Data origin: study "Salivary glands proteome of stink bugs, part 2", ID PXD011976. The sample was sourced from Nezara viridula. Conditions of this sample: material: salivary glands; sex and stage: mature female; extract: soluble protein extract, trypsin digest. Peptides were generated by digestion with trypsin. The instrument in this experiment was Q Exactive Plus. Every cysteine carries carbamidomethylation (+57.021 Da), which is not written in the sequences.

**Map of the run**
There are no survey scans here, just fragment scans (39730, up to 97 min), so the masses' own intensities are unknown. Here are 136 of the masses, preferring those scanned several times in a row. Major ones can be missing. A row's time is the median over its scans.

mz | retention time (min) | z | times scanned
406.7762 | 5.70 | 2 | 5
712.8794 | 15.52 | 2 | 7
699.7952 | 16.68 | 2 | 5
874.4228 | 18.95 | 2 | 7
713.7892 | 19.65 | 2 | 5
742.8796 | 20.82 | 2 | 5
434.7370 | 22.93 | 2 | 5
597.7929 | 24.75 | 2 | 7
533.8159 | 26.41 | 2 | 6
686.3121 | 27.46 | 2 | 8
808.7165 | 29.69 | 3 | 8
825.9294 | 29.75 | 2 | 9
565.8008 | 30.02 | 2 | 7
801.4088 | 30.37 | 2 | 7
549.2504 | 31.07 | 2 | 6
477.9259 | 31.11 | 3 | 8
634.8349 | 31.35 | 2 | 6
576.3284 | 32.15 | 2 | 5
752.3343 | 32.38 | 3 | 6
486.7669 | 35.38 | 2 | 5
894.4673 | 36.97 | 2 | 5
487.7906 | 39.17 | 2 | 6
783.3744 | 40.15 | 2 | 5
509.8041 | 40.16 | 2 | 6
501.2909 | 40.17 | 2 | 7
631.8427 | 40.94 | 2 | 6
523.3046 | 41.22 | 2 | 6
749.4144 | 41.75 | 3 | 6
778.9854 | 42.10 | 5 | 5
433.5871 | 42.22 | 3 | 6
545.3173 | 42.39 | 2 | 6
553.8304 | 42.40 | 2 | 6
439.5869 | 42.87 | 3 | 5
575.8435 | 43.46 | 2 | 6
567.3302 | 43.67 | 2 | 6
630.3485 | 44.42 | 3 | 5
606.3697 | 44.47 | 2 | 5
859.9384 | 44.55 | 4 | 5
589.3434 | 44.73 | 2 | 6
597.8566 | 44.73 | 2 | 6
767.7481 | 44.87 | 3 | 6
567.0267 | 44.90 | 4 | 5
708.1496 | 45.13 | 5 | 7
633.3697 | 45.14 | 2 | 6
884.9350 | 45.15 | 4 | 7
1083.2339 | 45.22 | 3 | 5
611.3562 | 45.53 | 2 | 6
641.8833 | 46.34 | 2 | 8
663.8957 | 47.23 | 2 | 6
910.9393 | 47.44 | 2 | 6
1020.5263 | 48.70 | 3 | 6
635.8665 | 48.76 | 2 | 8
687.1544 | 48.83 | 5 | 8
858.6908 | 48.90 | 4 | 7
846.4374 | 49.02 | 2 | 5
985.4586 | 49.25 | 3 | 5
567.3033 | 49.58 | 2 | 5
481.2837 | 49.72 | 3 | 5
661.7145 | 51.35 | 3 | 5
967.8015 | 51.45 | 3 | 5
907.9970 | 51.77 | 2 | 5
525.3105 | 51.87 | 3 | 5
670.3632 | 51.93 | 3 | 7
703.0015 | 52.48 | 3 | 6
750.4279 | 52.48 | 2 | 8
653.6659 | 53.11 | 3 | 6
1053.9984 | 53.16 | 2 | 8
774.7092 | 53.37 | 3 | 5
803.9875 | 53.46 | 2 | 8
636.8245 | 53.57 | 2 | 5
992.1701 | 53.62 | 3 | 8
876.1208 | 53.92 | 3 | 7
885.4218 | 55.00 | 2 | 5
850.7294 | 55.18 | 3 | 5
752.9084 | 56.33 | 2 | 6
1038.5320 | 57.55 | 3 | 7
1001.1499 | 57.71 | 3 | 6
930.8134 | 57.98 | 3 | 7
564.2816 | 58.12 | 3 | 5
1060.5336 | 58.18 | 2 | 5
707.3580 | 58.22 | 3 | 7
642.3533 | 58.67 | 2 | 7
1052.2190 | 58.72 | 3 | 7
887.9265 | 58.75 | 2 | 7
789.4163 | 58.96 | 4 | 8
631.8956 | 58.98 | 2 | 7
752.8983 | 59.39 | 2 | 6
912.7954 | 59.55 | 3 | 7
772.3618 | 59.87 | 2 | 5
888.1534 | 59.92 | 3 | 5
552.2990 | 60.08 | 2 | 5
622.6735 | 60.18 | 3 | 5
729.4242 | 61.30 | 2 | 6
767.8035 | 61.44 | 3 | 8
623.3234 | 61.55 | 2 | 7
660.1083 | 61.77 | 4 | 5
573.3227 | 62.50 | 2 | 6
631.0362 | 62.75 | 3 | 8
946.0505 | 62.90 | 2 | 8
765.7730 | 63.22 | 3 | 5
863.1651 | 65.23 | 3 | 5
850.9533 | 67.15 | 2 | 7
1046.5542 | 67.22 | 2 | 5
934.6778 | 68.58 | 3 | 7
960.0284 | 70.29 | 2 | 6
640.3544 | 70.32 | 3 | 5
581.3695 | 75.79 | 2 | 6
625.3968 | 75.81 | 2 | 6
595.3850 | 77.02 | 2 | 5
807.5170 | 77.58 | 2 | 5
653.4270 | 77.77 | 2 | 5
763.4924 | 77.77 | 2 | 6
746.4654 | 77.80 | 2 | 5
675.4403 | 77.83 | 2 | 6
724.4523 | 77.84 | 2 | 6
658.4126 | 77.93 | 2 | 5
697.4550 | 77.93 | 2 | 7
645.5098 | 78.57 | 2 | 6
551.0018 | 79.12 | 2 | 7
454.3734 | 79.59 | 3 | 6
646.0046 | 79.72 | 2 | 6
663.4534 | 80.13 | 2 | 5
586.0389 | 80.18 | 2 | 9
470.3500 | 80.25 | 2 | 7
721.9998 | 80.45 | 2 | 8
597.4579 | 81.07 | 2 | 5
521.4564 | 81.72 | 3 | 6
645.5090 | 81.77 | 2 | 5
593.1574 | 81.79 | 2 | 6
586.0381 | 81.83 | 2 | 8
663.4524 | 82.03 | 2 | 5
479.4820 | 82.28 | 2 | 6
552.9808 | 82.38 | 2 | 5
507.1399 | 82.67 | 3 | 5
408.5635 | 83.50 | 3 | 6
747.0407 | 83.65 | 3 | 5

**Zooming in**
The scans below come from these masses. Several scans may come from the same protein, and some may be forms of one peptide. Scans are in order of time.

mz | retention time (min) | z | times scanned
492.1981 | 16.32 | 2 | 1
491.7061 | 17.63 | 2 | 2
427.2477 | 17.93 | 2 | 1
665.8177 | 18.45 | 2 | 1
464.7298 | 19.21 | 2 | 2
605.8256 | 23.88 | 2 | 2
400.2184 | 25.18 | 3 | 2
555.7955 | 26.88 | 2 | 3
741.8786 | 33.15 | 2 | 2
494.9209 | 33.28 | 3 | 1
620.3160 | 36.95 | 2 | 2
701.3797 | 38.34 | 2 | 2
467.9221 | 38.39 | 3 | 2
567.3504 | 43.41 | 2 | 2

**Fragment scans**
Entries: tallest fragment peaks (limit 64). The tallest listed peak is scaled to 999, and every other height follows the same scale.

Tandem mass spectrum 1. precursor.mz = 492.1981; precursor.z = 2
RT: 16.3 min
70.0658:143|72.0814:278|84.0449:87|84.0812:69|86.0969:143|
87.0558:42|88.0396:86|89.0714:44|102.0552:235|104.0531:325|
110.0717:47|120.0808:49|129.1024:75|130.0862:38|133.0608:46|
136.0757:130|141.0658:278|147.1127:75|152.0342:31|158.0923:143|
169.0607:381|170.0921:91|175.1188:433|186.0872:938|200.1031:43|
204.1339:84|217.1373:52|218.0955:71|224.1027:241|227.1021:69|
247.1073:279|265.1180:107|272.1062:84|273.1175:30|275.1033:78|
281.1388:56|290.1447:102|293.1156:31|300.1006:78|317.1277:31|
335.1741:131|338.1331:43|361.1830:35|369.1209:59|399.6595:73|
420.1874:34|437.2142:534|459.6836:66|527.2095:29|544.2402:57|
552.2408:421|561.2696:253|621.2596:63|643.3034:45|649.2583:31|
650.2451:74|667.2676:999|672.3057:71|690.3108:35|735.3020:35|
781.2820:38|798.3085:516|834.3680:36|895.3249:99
ID: ANMN(deam)DFDR - confident, 99%
From: Large ribosomal subunit protein eL14 (NEZAVI_LOCUS617, A0A9P0E848)
What each peak is: 667.2676 is y5+, 186.0872 is b2+, 437.2142 is y3+, 798.3085 is y6+, 175.1188 is y1+, 552.2408 is y4+, 169.0607 is b2-NH3+, 104.0531 is Imm-M, 158.0923 is a2+, 290.1447 is y2+, 895.3249 is y7-NH3+, 88.0396 is Imm-D, 300.1006 is b3-NH3+, 650.2451 is y5-NH3+, 399.6595 is y6++, 120.0808 is Imm-F, 87.0558 is Imm-N, 781.2820 is y6-NH3+, 420.1874 is y3-NH3+, 649.2583 is y5-H2O+, 317.1277 is b3+, 273.1175 is y2-NH3+

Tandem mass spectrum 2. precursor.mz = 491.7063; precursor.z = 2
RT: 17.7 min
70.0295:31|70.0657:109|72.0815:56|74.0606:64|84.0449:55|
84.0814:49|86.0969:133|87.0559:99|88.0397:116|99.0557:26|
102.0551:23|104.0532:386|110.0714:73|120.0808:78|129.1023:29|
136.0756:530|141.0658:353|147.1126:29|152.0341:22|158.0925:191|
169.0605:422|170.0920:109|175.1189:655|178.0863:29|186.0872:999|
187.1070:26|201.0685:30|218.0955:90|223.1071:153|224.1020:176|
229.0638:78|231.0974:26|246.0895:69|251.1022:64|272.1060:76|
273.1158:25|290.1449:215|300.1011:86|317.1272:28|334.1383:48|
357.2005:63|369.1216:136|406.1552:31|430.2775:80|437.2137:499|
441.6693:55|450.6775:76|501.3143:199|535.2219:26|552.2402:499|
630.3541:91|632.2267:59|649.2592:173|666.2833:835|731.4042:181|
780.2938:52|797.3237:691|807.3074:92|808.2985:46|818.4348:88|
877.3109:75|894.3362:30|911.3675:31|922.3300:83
Compared with scan 1, the neutral mass is about 0.98 Da lighter. Shared peaks include that scan's b2+, b3+, y1+, y2+, y3+ and y4+. Shifted by that mass: scan 1's y5+ to 666.2833, y6+ to 797.3237.
ID: ANMNDFDR - confident, 99%
From: Large ribosomal subunit protein eL14 (NEZAVI_LOCUS617, A0A9P0E848)
What each peak is: 186.0872 is b2+, 666.2833 is y5+, 797.3237 is y6+, 175.1189 is y1+, 437.2137 is y3+, 552.2402 is y4+, 169.0605 is b2-NH3+, 104.0532 is Imm-M, 290.1449 is y2+, 158.0925 is a2+, 649.2592 is y5-NH3+, 88.0397 is Imm-D, 87.0559 is Imm-N, 218.0955 is internal-NM-CO, 300.1011 is b3-NH3+, 120.0808 is Imm-F, 246.0895 is internal-NM, 780.2938 is y6-NH3+, 808.2985 is b7+, 911.3675 is y7+, 894.3362 is y7-NH3+, 317.1272 is b3+, 273.1158 is y2-NH3+

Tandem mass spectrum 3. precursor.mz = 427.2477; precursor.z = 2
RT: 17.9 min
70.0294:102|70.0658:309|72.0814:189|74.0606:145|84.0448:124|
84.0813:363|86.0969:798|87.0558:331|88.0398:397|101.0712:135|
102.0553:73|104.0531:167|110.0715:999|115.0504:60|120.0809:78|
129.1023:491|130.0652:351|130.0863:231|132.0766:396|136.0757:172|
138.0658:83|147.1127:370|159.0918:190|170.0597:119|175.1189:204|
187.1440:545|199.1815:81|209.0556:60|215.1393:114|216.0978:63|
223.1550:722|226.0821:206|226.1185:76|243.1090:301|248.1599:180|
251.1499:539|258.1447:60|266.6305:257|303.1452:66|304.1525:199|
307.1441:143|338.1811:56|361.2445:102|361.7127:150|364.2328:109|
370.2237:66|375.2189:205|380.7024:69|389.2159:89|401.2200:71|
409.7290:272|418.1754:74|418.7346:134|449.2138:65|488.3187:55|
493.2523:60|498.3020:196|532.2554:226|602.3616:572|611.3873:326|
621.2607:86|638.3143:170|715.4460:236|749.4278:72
ID: NQLHLTK - confident, 99%
From: Large ribosomal subunit protein eL14 (NEZAVI_LOCUS617, A0A9P0E848)
What each peak is: 110.0715 is Imm-H, 86.0969 is Imm-L/I, 129.1023 is y1-H2O+, 147.1127 is y1+, 84.0813 is Imm-K-NH3, 87.0558 is a1+, 611.3873 is y5+, 243.1090 is b2+, 130.0863 is y1-NH3+, 226.0821 is b2-NH3+, 498.3020 is y4+, 248.1599 is y2+, 361.7127 is y6-NH3++, 74.0606 is Imm-T, 101.0712 is Imm-Q, 418.7346 is prec-NH3++, 84.0448 is Imm-Q-NH3, 364.2328 is internal-LHL, 361.2445 is y3+, 370.2237 is y6++, 493.2523 is b4+, 338.1811 is b3-H2O+

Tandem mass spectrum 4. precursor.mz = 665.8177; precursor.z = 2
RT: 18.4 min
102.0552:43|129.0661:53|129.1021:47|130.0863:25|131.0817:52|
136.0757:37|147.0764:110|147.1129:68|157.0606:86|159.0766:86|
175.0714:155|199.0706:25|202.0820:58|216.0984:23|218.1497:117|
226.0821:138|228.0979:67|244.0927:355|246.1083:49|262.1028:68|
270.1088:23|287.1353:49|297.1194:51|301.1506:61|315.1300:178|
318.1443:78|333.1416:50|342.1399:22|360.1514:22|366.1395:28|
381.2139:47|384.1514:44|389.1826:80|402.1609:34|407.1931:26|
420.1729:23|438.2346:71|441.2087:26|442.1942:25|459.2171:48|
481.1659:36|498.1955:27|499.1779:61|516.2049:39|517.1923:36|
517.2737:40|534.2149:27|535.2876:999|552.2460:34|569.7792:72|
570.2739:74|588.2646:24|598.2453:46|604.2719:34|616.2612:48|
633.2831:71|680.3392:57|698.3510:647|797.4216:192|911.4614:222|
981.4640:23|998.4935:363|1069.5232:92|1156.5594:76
ID: SSSASNVYPGYAK - confident, 99%
From: Uncharacterized protein (NEZAVI_LOCUS15384, A0A9P0MXC9)
What each peak is: 535.2876 is y5+, 698.3510 is y6+, 998.4935 is y9+, 244.0927 is b3-H2O+, 911.4614 is y8+, 797.4216 is y7+, 315.1300 is b4-H2O+, 175.0714 is b2+, 218.1497 is y2+, 147.0764 is a2+, 1069.5232 is y10+, 159.0766 is internal-SA, 157.0606 is b2-H2O+, 389.1826 is internal-PGYA, 318.1443 is internal-YPG, 1156.5594 is y11+, 570.2739 is y11-NH3++, 569.7792 is y11-H2O++, 438.2346 is y4+, 633.2831 is b7+, 147.1129 is y1+, 262.1028 is b3+, 228.0979 is internal-SSA-H2O, 301.1506 is internal-SNV, 202.0820 is internal-SN, 131.0817 is internal-SA-CO, 333.1416 is b4+, 246.1083 is internal-SSA, 616.2612 is b7-NH3+, 381.2139 is y3+, 129.1021 is y1-H2O+, 516.2049 is b6-H2O+, 136.0757 is Imm-Y, 517.1923 is b6-NH3+, 402.1609 is b5-H2O+, 534.2149 is b6+, 130.0863 is y1-NH3+, 420.1729 is b5+, 981.4640 is y9-NH3+, 360.1514 is internal-SASN

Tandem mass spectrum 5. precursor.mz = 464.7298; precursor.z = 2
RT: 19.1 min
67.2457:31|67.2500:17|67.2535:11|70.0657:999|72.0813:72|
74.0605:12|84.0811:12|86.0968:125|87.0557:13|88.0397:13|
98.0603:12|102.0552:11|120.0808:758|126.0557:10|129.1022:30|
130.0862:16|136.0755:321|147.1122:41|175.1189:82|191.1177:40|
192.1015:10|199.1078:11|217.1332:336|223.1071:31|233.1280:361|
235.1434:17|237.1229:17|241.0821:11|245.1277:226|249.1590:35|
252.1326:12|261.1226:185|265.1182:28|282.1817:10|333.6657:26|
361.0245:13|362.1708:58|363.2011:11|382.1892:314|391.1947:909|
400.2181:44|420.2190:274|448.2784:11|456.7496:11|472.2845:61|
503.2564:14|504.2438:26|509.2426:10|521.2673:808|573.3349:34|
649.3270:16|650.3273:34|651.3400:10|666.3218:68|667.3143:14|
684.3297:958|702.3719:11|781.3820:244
ID: FPYTGSTR - confident, 99%
From: Large ribosomal subunit protein eL14 (NEZAVI_LOCUS617, A0A9P0E848)
What each peak is: 70.0657 is Imm-P, 684.3297 is y6+, 391.1947 is y7++, 521.2673 is y5+, 120.0808 is Imm-F, 233.1280 is internal-PY-CO, 217.1332 is a2+, 136.0755 is Imm-Y, 382.1892 is y7-H2O++, 420.2190 is y4+, 781.3820 is y7+, 245.1277 is b2+, 261.1226 is internal-PY, 175.1189 is y1+, 666.3218 is y6-H2O+, 362.1708 is internal-PYT, 265.1182 is internal-YT, 333.6657 is y6-H2O++, 504.2438 is y5-NH3+, 237.1229 is internal-YT-CO, 503.2564 is y5-H2O+, 252.1326 is y5-H2O++, 74.0605 is Imm-T, 363.2011 is y3+, 509.2426 is b4+

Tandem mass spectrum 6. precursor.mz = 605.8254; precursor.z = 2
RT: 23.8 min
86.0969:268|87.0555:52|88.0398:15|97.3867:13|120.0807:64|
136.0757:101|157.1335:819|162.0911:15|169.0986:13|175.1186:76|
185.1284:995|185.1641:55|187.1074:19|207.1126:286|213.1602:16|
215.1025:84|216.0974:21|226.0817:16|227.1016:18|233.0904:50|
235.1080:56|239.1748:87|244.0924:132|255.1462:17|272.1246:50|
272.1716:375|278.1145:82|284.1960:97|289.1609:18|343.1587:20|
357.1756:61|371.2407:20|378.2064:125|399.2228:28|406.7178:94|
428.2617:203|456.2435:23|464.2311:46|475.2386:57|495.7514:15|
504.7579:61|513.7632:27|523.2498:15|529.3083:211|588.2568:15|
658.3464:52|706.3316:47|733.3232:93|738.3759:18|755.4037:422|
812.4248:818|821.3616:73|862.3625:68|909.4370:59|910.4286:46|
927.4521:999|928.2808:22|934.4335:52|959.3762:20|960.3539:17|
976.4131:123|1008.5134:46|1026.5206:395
ID: ALVDGPETGVPR - confident, 99%
From: Large ribosomal subunit protein eL14 (NEZAVI_LOCUS617, A0A9P0E848)
What each peak is: 927.4521 is y9+, 185.1284 is b2+, 157.1335 is a2+, 812.4248 is y8+, 755.4037 is y7+, 1026.5206 is y10+, 272.1716 is y2+, 86.0969 is Imm-L/I, 529.3083 is y5+, 428.2617 is y4+, 378.2064 is y7++, 284.1960 is b3+, 406.7178 is y8++, 215.1025 is internal-VD, 175.1186 is y1+, 504.7579 is y10-H2O++, 909.4370 is y9-H2O+, 185.1641 is internal-LV-CO, 658.3464 is y6+, 272.1246 is internal-VDG, 910.4286 is y9-NH3+, 1008.5134 is y10-H2O+, 464.2311 is y9++, 399.2228 is b4+, 513.7632 is y10++, 456.2435 is b5+, 371.2407 is y3+, 187.1074 is internal-VD-CO, 738.3759 is y7-NH3+, 227.1016 is internal-PE, 255.1462 is y2-NH3+, 213.1602 is internal-LV, 88.0398 is Imm-D
Probable co-eluting peptide: SFNEEEWNR, 2+, precursor 605.76. Ions: 235.1080 is b2+, 289.1609 is y2+, 475.2386 is y3+, 733.3232 is y5+, 862.3625 is y6+, 976.4131 is y7+

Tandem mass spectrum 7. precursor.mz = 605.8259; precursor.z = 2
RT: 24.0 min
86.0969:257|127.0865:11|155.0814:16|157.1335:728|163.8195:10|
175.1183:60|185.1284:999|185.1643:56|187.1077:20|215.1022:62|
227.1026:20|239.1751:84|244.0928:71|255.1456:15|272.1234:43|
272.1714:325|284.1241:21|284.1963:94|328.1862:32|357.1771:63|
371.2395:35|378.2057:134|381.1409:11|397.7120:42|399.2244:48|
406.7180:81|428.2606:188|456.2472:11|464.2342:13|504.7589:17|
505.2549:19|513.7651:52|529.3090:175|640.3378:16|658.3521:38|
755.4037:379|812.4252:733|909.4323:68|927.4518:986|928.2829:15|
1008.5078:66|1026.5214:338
The same precursor as scan 6 and at about the same time. Recurring here: that scan's y7+, y7++, y8+, y8++, y9+, y9++, y10+ and y10++.
ID: ALVDGPETGVPR - confident, 99%
From: Large ribosomal subunit protein eL14 (NEZAVI_LOCUS617, A0A9P0E848)
What each peak is: 185.1284 is b2+, 927.4518 is y9+, 812.4252 is y8+, 157.1335 is a2+, 755.4037 is y7+, 1026.5214 is y10+, 272.1714 is y2+, 86.0969 is Imm-L/I, 428.2606 is y4+, 529.3090 is y5+, 378.2057 is y7++, 284.1963 is b3+, 406.7180 is y8++, 1008.5078 is y10-H2O+, 215.1022 is internal-VD, 175.1183 is y1+, 513.7651 is y10++, 399.2244 is b4+, 272.1234 is internal-VDG, 397.7120 is y8-H2O++, 658.3521 is y6+, 371.2395 is y3+, 328.1862 is internal-LVD, 284.1241 is internal-GPE, 227.1026 is internal-PE, 187.1077 is internal-VD-CO, 505.2549 is y10-NH3++, 504.7589 is y10-H2O++, 155.0814 is internal-GP, 640.3378 is y6-H2O+, 255.1456 is y2-NH3+, 464.2342 is y9++, 127.0865 is internal-GP-CO, 456.2472 is b5+

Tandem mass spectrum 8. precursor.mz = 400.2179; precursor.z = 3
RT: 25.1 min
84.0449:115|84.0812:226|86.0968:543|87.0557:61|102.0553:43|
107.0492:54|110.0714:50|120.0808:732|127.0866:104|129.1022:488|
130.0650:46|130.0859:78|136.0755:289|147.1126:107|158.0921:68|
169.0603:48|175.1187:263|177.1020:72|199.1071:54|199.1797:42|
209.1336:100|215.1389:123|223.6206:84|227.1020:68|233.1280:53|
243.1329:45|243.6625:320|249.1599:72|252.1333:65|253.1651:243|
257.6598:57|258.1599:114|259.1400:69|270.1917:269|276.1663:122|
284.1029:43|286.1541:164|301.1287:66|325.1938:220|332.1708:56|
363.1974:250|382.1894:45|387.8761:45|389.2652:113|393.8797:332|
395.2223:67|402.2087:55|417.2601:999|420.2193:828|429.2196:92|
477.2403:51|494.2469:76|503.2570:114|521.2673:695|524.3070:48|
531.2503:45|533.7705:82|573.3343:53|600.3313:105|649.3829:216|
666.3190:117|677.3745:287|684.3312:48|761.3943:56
ID: IRFPYTGSTR with an M+1 precursor - confident, 99%
From: Large ribosomal subunit protein eL14 (NEZAVI_LOCUS617, A0A9P0E848)
What each peak is: 417.2601 is b3+, 420.2193 is y4+, 120.0808 is Imm-F, 521.2673 is y5+, 86.0968 is Imm-L/I, 393.8797 is prec-H2O+++, 136.0755 is Imm-Y, 677.3745 is b5+, 270.1917 is b2+, 175.1187 is y1+, 363.1974 is y3+, 253.1651 is b2-NH3+, 649.3829 is a5+, 276.1663 is y2+, 666.3190 is y6-H2O+, 503.2570 is y5-H2O+, 258.1599 is b4++ isotope, 389.2652 is a3+, 127.0866 is b2-NH3++, 209.1336 is b3++, 533.7705 is y9-H2O++, 259.1400 is y2-NH3+, 158.0921 is y1-NH3+, 252.1333 is y5-H2O++, 257.6598 is b4++, 761.3943 is b6-NH3+, 402.2087 is y4-H2O+, 684.3312 is y6+, 382.1894 is y7-H2O++

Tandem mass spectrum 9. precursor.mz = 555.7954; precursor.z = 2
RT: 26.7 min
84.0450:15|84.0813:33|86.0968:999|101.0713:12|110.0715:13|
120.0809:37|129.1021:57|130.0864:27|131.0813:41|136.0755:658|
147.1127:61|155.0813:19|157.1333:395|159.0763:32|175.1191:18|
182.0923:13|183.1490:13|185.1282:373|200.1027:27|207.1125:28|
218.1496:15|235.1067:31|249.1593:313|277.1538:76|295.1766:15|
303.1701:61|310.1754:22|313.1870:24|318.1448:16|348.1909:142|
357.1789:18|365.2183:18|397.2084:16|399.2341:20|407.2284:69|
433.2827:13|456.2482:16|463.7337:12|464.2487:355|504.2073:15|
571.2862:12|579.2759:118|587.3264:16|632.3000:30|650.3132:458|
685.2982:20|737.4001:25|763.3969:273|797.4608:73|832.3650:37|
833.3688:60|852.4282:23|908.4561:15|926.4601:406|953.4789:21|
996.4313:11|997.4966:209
ID: IAYIADGPYK - confident, 99%
From: Large ribosomal subunit protein eL14 (NEZAVI_LOCUS617, A0A9P0E848)
What each peak is: 86.0968 is Imm-L/I, 136.0755 is Imm-Y, 650.3132 is y6+, 926.4601 is y8+, 157.1333 is a2+, 185.1282 is b2+, 464.2487 is y4+, 249.1593 is internal-YI-CO, 763.3969 is y7+, 997.4966 is y9+, 348.1909 is b3+, 579.2759 is y5+, 277.1538 is internal-YI, 407.2284 is y3+, 147.1127 is y1+, 129.1021 is y1-H2O+, 84.0813 is Imm-K-NH3, 235.1067 is internal-AY, 632.3000 is y6-H2O+, 207.1125 is internal-AY-CO, 130.0864 is y1-NH3+, 310.1754 is y2+, 155.0813 is internal-GP, 357.1789 is internal-IADG, 318.1448 is internal-GPY, 908.4561 is y8-H2O+, 463.7337 is y8++

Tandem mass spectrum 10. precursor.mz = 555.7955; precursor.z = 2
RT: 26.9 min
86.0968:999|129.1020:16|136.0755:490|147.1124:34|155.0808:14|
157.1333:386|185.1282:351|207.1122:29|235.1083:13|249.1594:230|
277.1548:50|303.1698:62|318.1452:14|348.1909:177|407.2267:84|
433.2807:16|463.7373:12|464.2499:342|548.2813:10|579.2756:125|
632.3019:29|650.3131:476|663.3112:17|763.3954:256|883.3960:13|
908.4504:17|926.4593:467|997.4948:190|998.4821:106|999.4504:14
The same precursor as scan 9 and at about the same time. Shared peaks include scan 9's y3+, y4+, y5+, y6+, y7+, y8+, y8++ and y9+.
ID: IAYIADGPYK - confident, 99%
From: Large ribosomal subunit protein eL14 (NEZAVI_LOCUS617, A0A9P0E848)
What each peak is: 86.0968 is Imm-L/I, 136.0755 is Imm-Y, 650.3131 is y6+, 926.4593 is y8+, 157.1333 is a2+, 185.1282 is b2+, 464.2499 is y4+, 763.3954 is y7+, 249.1594 is internal-YI-CO, 997.4948 is y9+, 348.1909 is b3+, 579.2756 is y5+, 407.2267 is y3+, 277.1548 is internal-YI, 147.1124 is y1+, 207.1122 is internal-AY-CO, 632.3019 is y6-H2O+, 908.4504 is y8-H2O+, 129.1020 is y1-H2O+, 155.0808 is internal-GP, 318.1452 is internal-GPY, 235.1083 is internal-AY, 463.7373 is y8++

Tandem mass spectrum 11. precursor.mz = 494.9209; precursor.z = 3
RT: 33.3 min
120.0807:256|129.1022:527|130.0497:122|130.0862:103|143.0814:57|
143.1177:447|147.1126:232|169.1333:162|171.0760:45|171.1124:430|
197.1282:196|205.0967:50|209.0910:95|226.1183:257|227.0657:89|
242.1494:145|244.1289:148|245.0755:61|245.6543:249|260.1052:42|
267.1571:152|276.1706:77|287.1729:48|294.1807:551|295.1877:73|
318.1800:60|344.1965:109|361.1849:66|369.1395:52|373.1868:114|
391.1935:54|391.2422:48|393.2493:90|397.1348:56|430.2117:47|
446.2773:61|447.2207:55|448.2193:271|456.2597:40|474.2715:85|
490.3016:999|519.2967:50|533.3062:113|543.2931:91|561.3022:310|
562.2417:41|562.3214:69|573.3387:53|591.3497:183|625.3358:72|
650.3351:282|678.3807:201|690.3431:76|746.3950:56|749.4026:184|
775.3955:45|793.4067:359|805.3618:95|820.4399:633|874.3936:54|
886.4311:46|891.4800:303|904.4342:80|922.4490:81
ID: DKFGIEDSTPVFK - confident, 99%
From: Uncharacterized protein (NEZAVI_LOCUS15384, A0A9P0MXC9)
What each peak is: 490.3016 is y4+, 294.1807 is y2+, 129.1022 is y1-H2O+, 793.4067 is y7+, 561.3022 is b5+, 448.2193 is b4+, 226.1183 is b2-H2O+, 120.0807 is Imm-F, 245.6543 is y4++, 147.1126 is y1+, 678.3807 is y6+, 197.1282 is y3++, 591.3497 is y5+, 244.1289 is b2+, 373.1868 is b3-H2O+, 533.3062 is a5+, 344.1965 is internal-PVF, 130.0862 is y1-NH3+, 543.2931 is b5-H2O+, 393.2493 is y3+, 227.0657 is internal-ED-H2O, 922.4490 is y8+, 904.4342 is y8-H2O+, 276.1706 is y2-H2O+, 690.3431 is b6+, 245.0755 is internal-ED, 446.2773 is internal-KFGI, 318.1800 is internal-FGI, 447.2207 is internal-FGIE, 391.1935 is b3+, 874.3936 is b8-H2O+, 573.3387 is y5-H2O+, 205.0967 is internal-FG, 287.1729 is y5-H2O++, 430.2117 is b4-H2O+, 775.3955 is y7-H2O+
Probable co-eluting peptide: VAAVMQLMK, 2+, precursor 495.78. Ions: 171.1124 is b2+, 242.1494 is b3+, 519.2967 is y4+, 650.3351 is y5+, 749.4026 is y6+, 820.4399 is y7+, 891.4800 is y8+

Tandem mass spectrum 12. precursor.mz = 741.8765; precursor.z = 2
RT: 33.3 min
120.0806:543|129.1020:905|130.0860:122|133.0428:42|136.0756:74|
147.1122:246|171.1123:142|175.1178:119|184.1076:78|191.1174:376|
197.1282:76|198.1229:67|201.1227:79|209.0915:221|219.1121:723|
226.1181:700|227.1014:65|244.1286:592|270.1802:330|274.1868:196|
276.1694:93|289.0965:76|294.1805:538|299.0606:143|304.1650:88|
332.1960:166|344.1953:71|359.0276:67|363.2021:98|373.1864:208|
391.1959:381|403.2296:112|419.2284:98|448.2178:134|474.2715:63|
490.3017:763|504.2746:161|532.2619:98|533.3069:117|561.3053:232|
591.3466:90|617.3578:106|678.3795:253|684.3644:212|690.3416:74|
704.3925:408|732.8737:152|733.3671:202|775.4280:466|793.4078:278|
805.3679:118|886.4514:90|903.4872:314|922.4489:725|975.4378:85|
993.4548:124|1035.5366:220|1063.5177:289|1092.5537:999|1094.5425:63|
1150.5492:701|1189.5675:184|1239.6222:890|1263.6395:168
Same neutral mass as scan 11, at another charge and at about the same time. The peaks in common include that scan's b6+, y1+, y2+, y4+, y5+, y6+, y7+ and y8+.
ID: DKFGIEDSTPVFK - confident, 99%
From: Uncharacterized protein (NEZAVI_LOCUS15384, A0A9P0MXC9)
What each peak is: 1092.5537 is y10+, 129.1020 is y1-H2O+, 1239.6222 is y11+, 490.3017 is y4+, 922.4489 is y8+, 226.1181 is b2-H2O+, 244.1286 is b2+, 120.0806 is Imm-F, 294.1805 is y2+, 391.1959 is b3+, 793.4078 is y7+, 678.3795 is y6+, 147.1122 is y1+, 561.3053 is b5+, 1035.5366 is y9+, 684.3644 is y12++, 373.1864 is b3-H2O+, 733.3671 is prec-NH3++, 1189.5675 is b11+, 732.8737 is prec-H2O++, 171.1123 is internal-GI, 448.2178 is b4+, 993.4548 is b9+, 130.0860 is y1-NH3+, 805.3679 is b7+, 533.3069 is a5+, 363.2021 is a3+, 276.1694 is y2-H2O+, 591.3466 is y5+, 975.4378 is b9-H2O+, 197.1282 is internal-PV, 690.3416 is b6+, 344.1953 is internal-PVF, 227.1014 is b2-NH3+

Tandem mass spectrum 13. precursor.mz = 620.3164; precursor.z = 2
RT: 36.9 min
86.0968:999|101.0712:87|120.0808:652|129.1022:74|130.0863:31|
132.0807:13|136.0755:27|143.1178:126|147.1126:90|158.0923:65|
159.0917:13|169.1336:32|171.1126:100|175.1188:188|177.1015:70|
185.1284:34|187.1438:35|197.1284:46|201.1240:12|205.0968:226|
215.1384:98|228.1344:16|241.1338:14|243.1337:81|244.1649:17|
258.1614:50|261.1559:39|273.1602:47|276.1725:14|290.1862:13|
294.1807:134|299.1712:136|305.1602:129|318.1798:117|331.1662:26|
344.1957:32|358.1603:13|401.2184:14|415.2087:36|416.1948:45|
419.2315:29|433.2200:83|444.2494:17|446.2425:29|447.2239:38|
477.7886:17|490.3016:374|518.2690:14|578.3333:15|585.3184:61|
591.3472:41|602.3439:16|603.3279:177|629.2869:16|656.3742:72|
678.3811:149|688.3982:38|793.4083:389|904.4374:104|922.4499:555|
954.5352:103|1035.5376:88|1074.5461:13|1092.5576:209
Against scan 12, the neutral mass is about 243.12 Da lighter. The peaks in common include scan 12's y2+, y4+, y5+, y6+, y7+, y8+, y9+ and y10+. Shifted by that mass: scan 12's b4+ to 205.0968 (b2+ here), b5+ to 318.1798 (b3+ here), b6+ to 447.2239 (b4+ here).
ID: FGIEDSTPVFK - confident, 99%
From: Uncharacterized protein (NEZAVI_LOCUS15384, A0A9P0MXC9)
What each peak is: 86.0968 is Imm-L/I, 120.0808 is Imm-F, 922.4499 is y8+, 793.4083 is y7+, 490.3016 is y4+, 205.0968 is b2+, 1092.5576 is y10+, 678.3811 is y6+, 294.1807 is y2+, 143.1178 is internal-GI-CO, 318.1798 is b3+, 904.4374 is y8-H2O+, 171.1126 is internal-GI, 215.1384 is internal-IE-CO, 147.1126 is y1+, 1035.5376 is y9+, 243.1337 is internal-IE, 129.1022 is y1-H2O+, 177.1015 is a2+, 197.1284 is internal-PV, 591.3472 is y5+, 447.2239 is b4+, 169.1336 is internal-PV-CO, 344.1957 is internal-PVF, 130.0863 is y1-NH3+, 419.2315 is a4+, 276.1725 is y2-H2O+, 518.2690 is y9++, 290.1862 is a3+, 1074.5461 is y10-H2O+, 358.1603 is internal-IED

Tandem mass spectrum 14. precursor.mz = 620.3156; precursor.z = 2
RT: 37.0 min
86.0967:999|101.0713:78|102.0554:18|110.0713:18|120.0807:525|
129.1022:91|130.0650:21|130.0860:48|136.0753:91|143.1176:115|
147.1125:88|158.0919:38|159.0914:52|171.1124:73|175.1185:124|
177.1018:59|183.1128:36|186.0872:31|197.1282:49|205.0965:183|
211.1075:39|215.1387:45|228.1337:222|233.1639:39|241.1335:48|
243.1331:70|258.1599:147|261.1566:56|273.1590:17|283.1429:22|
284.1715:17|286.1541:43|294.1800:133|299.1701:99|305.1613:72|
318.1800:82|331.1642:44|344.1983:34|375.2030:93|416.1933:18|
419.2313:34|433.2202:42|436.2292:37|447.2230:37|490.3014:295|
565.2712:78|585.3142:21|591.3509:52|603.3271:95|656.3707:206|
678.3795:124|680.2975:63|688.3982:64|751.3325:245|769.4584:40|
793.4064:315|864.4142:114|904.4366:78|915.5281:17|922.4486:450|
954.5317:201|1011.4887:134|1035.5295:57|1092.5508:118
Same precursor as scan 13 and at about the same time. Recurring here: that scan's y2+, y4+, y5+, y6+, y7+, y8+, y9+ and y10+.
ID: FGIEDSTPVFK - confident, 99%
From: Uncharacterized protein (NEZAVI_LOCUS15384, A0A9P0MXC9)
What each peak is: 86.0967 is Imm-L/I, 120.0807 is Imm-F, 922.4486 is y8+, 793.4064 is y7+, 490.3014 is y4+, 205.0965 is b2+, 294.1800 is y2+, 678.3795 is y6+, 1092.5508 is y10+, 143.1176 is internal-GI-CO, 129.1022 is y1-H2O+, 147.1125 is y1+, 318.1800 is b3+, 904.4366 is y8-H2O+, 171.1124 is internal-GI, 243.1331 is internal-IE, 177.1018 is a2+, 1035.5295 is y9+, 591.3509 is y5+, 197.1282 is internal-PV, 130.0860 is y1-NH3+, 215.1387 is internal-IE-CO, 447.2230 is b4+, 344.1983 is internal-PVF, 102.0554 is Imm-E

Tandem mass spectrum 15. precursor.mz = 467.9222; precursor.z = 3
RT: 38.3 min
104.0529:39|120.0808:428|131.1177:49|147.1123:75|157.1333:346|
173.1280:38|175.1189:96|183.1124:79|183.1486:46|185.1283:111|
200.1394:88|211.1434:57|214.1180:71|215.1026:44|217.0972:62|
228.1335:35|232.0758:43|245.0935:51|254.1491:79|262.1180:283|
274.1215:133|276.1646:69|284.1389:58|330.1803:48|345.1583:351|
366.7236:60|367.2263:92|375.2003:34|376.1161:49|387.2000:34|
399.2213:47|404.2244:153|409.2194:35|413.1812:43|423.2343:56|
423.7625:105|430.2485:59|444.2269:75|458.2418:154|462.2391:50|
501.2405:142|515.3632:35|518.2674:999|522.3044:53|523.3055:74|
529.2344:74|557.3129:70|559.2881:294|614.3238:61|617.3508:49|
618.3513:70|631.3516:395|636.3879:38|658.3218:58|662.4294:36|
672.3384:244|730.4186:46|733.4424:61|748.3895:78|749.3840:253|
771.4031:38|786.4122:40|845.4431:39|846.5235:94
ID: LCAIVDVINQTR - confident, 99%
From: Large ribosomal subunit protein eL14 (NEZAVI_LOCUS617, A0A9P0E848)
What each peak is: 518.2674 is y4+, 631.3516 is y5+, 345.1583 is b3+, 157.1333 is internal-AI-CO, 672.3384 is b6+, 458.2418 is b4+, 404.2244 is y3+, 501.2405 is y4-NH3+, 274.1215 is b2+, 185.1283 is internal-AI, 175.1189 is y1+, 200.1394 is internal-IN-CO, 444.2269 is internal-CAIV, 557.3129 is b5+, 276.1646 is y2+, 614.3238 is y5-NH3+, 430.2485 is a4+, 399.2213 is internal-AIVD, 730.4186 is y6+, 215.1026 is internal-VD, 232.0758 is internal-CA, 845.4431 is y7+, 771.4031 is b7+, 228.1335 is internal-IN, 387.2000 is y3-NH3+

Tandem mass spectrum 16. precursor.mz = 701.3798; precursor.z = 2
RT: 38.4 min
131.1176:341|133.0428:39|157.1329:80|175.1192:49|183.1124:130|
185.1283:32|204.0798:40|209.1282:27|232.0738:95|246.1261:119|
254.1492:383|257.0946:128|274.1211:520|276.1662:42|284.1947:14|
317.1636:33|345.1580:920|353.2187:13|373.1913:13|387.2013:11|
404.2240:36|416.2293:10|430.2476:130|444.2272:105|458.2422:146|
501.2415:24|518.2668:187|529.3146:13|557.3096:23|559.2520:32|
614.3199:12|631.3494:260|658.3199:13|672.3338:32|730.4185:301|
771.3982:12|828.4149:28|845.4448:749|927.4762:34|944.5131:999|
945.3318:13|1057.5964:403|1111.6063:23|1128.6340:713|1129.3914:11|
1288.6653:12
Same neutral mass as scan 15, at another charge and at about the same time. Shared peaks include that scan's b7+, y1+, y2+, y3+, y4+, y5+, y6+ and y7+.
ID: LCAIVDVINQTR - confident, 99%
From: Large ribosomal subunit protein eL14 (NEZAVI_LOCUS617, A0A9P0E848)
What each peak is: 944.5131 is y8+, 345.1580 is b3+, 845.4448 is y7+, 1128.6340 is y10+, 274.1211 is b2+, 1057.5964 is y9+, 730.4185 is y6+, 631.3494 is y5+, 518.2668 is y4+, 458.2422 is b4+, 430.2476 is a4+, 246.1261 is a2+, 444.2272 is internal-CAIV, 232.0738 is internal-CA, 157.1329 is internal-AI-CO, 175.1192 is y1+, 276.1662 is y2+, 204.0798 is internal-CA-CO, 133.0428 is Imm-C(cam), 404.2240 is y3+, 317.1636 is a3+, 672.3338 is b6+, 185.1283 is internal-AI, 828.4149 is y7-NH3+, 501.2415 is y4-NH3+, 1111.6063 is y10-NH3+, 557.3096 is b5+, 284.1947 is internal-AIV, 529.3146 is a5+, 1288.6653 is y11+, 614.3199 is y5-NH3+, 771.3982 is b7+, 387.2013 is y3-NH3+

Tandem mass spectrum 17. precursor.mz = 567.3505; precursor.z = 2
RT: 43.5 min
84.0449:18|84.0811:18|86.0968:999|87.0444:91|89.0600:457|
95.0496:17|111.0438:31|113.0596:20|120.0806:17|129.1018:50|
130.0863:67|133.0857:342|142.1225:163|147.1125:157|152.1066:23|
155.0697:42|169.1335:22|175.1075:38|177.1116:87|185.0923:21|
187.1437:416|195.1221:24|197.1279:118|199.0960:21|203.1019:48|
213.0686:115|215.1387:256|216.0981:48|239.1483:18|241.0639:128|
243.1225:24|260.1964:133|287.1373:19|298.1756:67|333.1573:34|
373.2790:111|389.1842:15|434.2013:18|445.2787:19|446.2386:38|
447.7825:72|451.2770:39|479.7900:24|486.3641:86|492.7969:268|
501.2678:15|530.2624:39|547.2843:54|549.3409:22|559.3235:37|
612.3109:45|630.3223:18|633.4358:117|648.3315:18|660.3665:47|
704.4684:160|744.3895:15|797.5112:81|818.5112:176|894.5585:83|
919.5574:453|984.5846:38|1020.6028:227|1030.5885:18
ID: ITTNAFLILK - confident, 99%
From: Large ribosomal subunit protein eL14 (NEZAVI_LOCUS617, A0A9P0E848)
What each peak is: 86.0968 is Imm-L/I, 919.5574 is y8+, 187.1437 is a2+, 215.1387 is b2+, 1020.6028 is y9+, 818.5112 is y7+, 704.4684 is y6+, 147.1125 is y1+, 260.1964 is y2+, 197.1279 is b2-H2O+, 633.4358 is y5+, 373.2790 is y3+, 486.3641 is y4+, 130.0863 is y1-NH3+, 298.1756 is b3-H2O+, 129.1018 is y1-H2O+, 203.1019 is internal-TT, 216.0981 is internal-TN, 451.2770 is y8-H2O++, 446.2386 is internal-NAFL, 175.1075 is internal-TT-CO, 333.1573 is internal-NAF, 185.0923 is internal-TT-H2O, 445.2787 is internal-AFLI, 630.3223 is b6-H2O+, 434.2013 is internal-TNAF, 84.0811 is Imm-K-NH3, 648.3315 is b6+, 120.0806 is Imm-F, 501.2678 is b5+, 744.3895 is b7-NH3+

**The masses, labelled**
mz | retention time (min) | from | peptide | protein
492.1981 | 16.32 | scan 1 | ANMN(deam)DFDR | Large ribosomal subunit protein eL14 (A0A9P0E848)
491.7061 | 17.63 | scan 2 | ANMNDFDR | Large ribosomal subunit protein eL14 (A0A9P0E848)
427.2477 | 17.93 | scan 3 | NQLHLTK | Large ribosomal subunit protein eL14 (A0A9P0E848)
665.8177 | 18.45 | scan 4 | SSSASNVYPGYAK | Uncharacterized protein (A0A9P0MXC9)
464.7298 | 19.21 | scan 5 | FPYTGSTR | Large ribosomal subunit protein eL14 (A0A9P0E848)
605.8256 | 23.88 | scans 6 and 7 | ALVDGPETGVPR | Large ribosomal subunit protein eL14 (A0A9P0E848)
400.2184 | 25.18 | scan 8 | IRFPYTGSTR with an M+1 precursor | Large ribosomal subunit protein eL14 (A0A9P0E848)
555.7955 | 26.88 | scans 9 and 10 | IAYIADGPYK | Large ribosomal subunit protein eL14 (A0A9P0E848)
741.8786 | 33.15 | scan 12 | DKFGIEDSTPVFK | Uncharacterized protein (A0A9P0MXC9)
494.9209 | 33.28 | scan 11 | DKFGIEDSTPVFK | Uncharacterized protein (A0A9P0MXC9)
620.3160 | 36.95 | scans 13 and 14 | FGIEDSTPVFK | Uncharacterized protein (A0A9P0MXC9)
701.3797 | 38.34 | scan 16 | LCAIVDVINQTR | Large ribosomal subunit protein eL14 (A0A9P0E848)
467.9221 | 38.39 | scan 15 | LCAIVDVINQTR | Large ribosomal subunit protein eL14 (A0A9P0E848)
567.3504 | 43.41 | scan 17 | ITTNAFLILK | Large ribosomal subunit protein eL14 (A0A9P0E848)

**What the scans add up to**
- Scans 1, 2, 3, 5, 6, 7, 8, 9, 10, 15, 16 and 17: 8 peptides of Large ribosomal subunit protein eL14 (NEZAVI_LOCUS617, A0A9P0E848). These scans cover residues 12-21, 24-47, 53-59, 62-71, 102-109 and 122-131 of its 163 residues.
- Scans 4, 11, 12, 13 and 14: 3 peptides of Uncharacterized protein (NEZAVI_LOCUS15384, A0A9P0MXC9). These scans cover residues 18-30 and 36-48 of its 82 residues.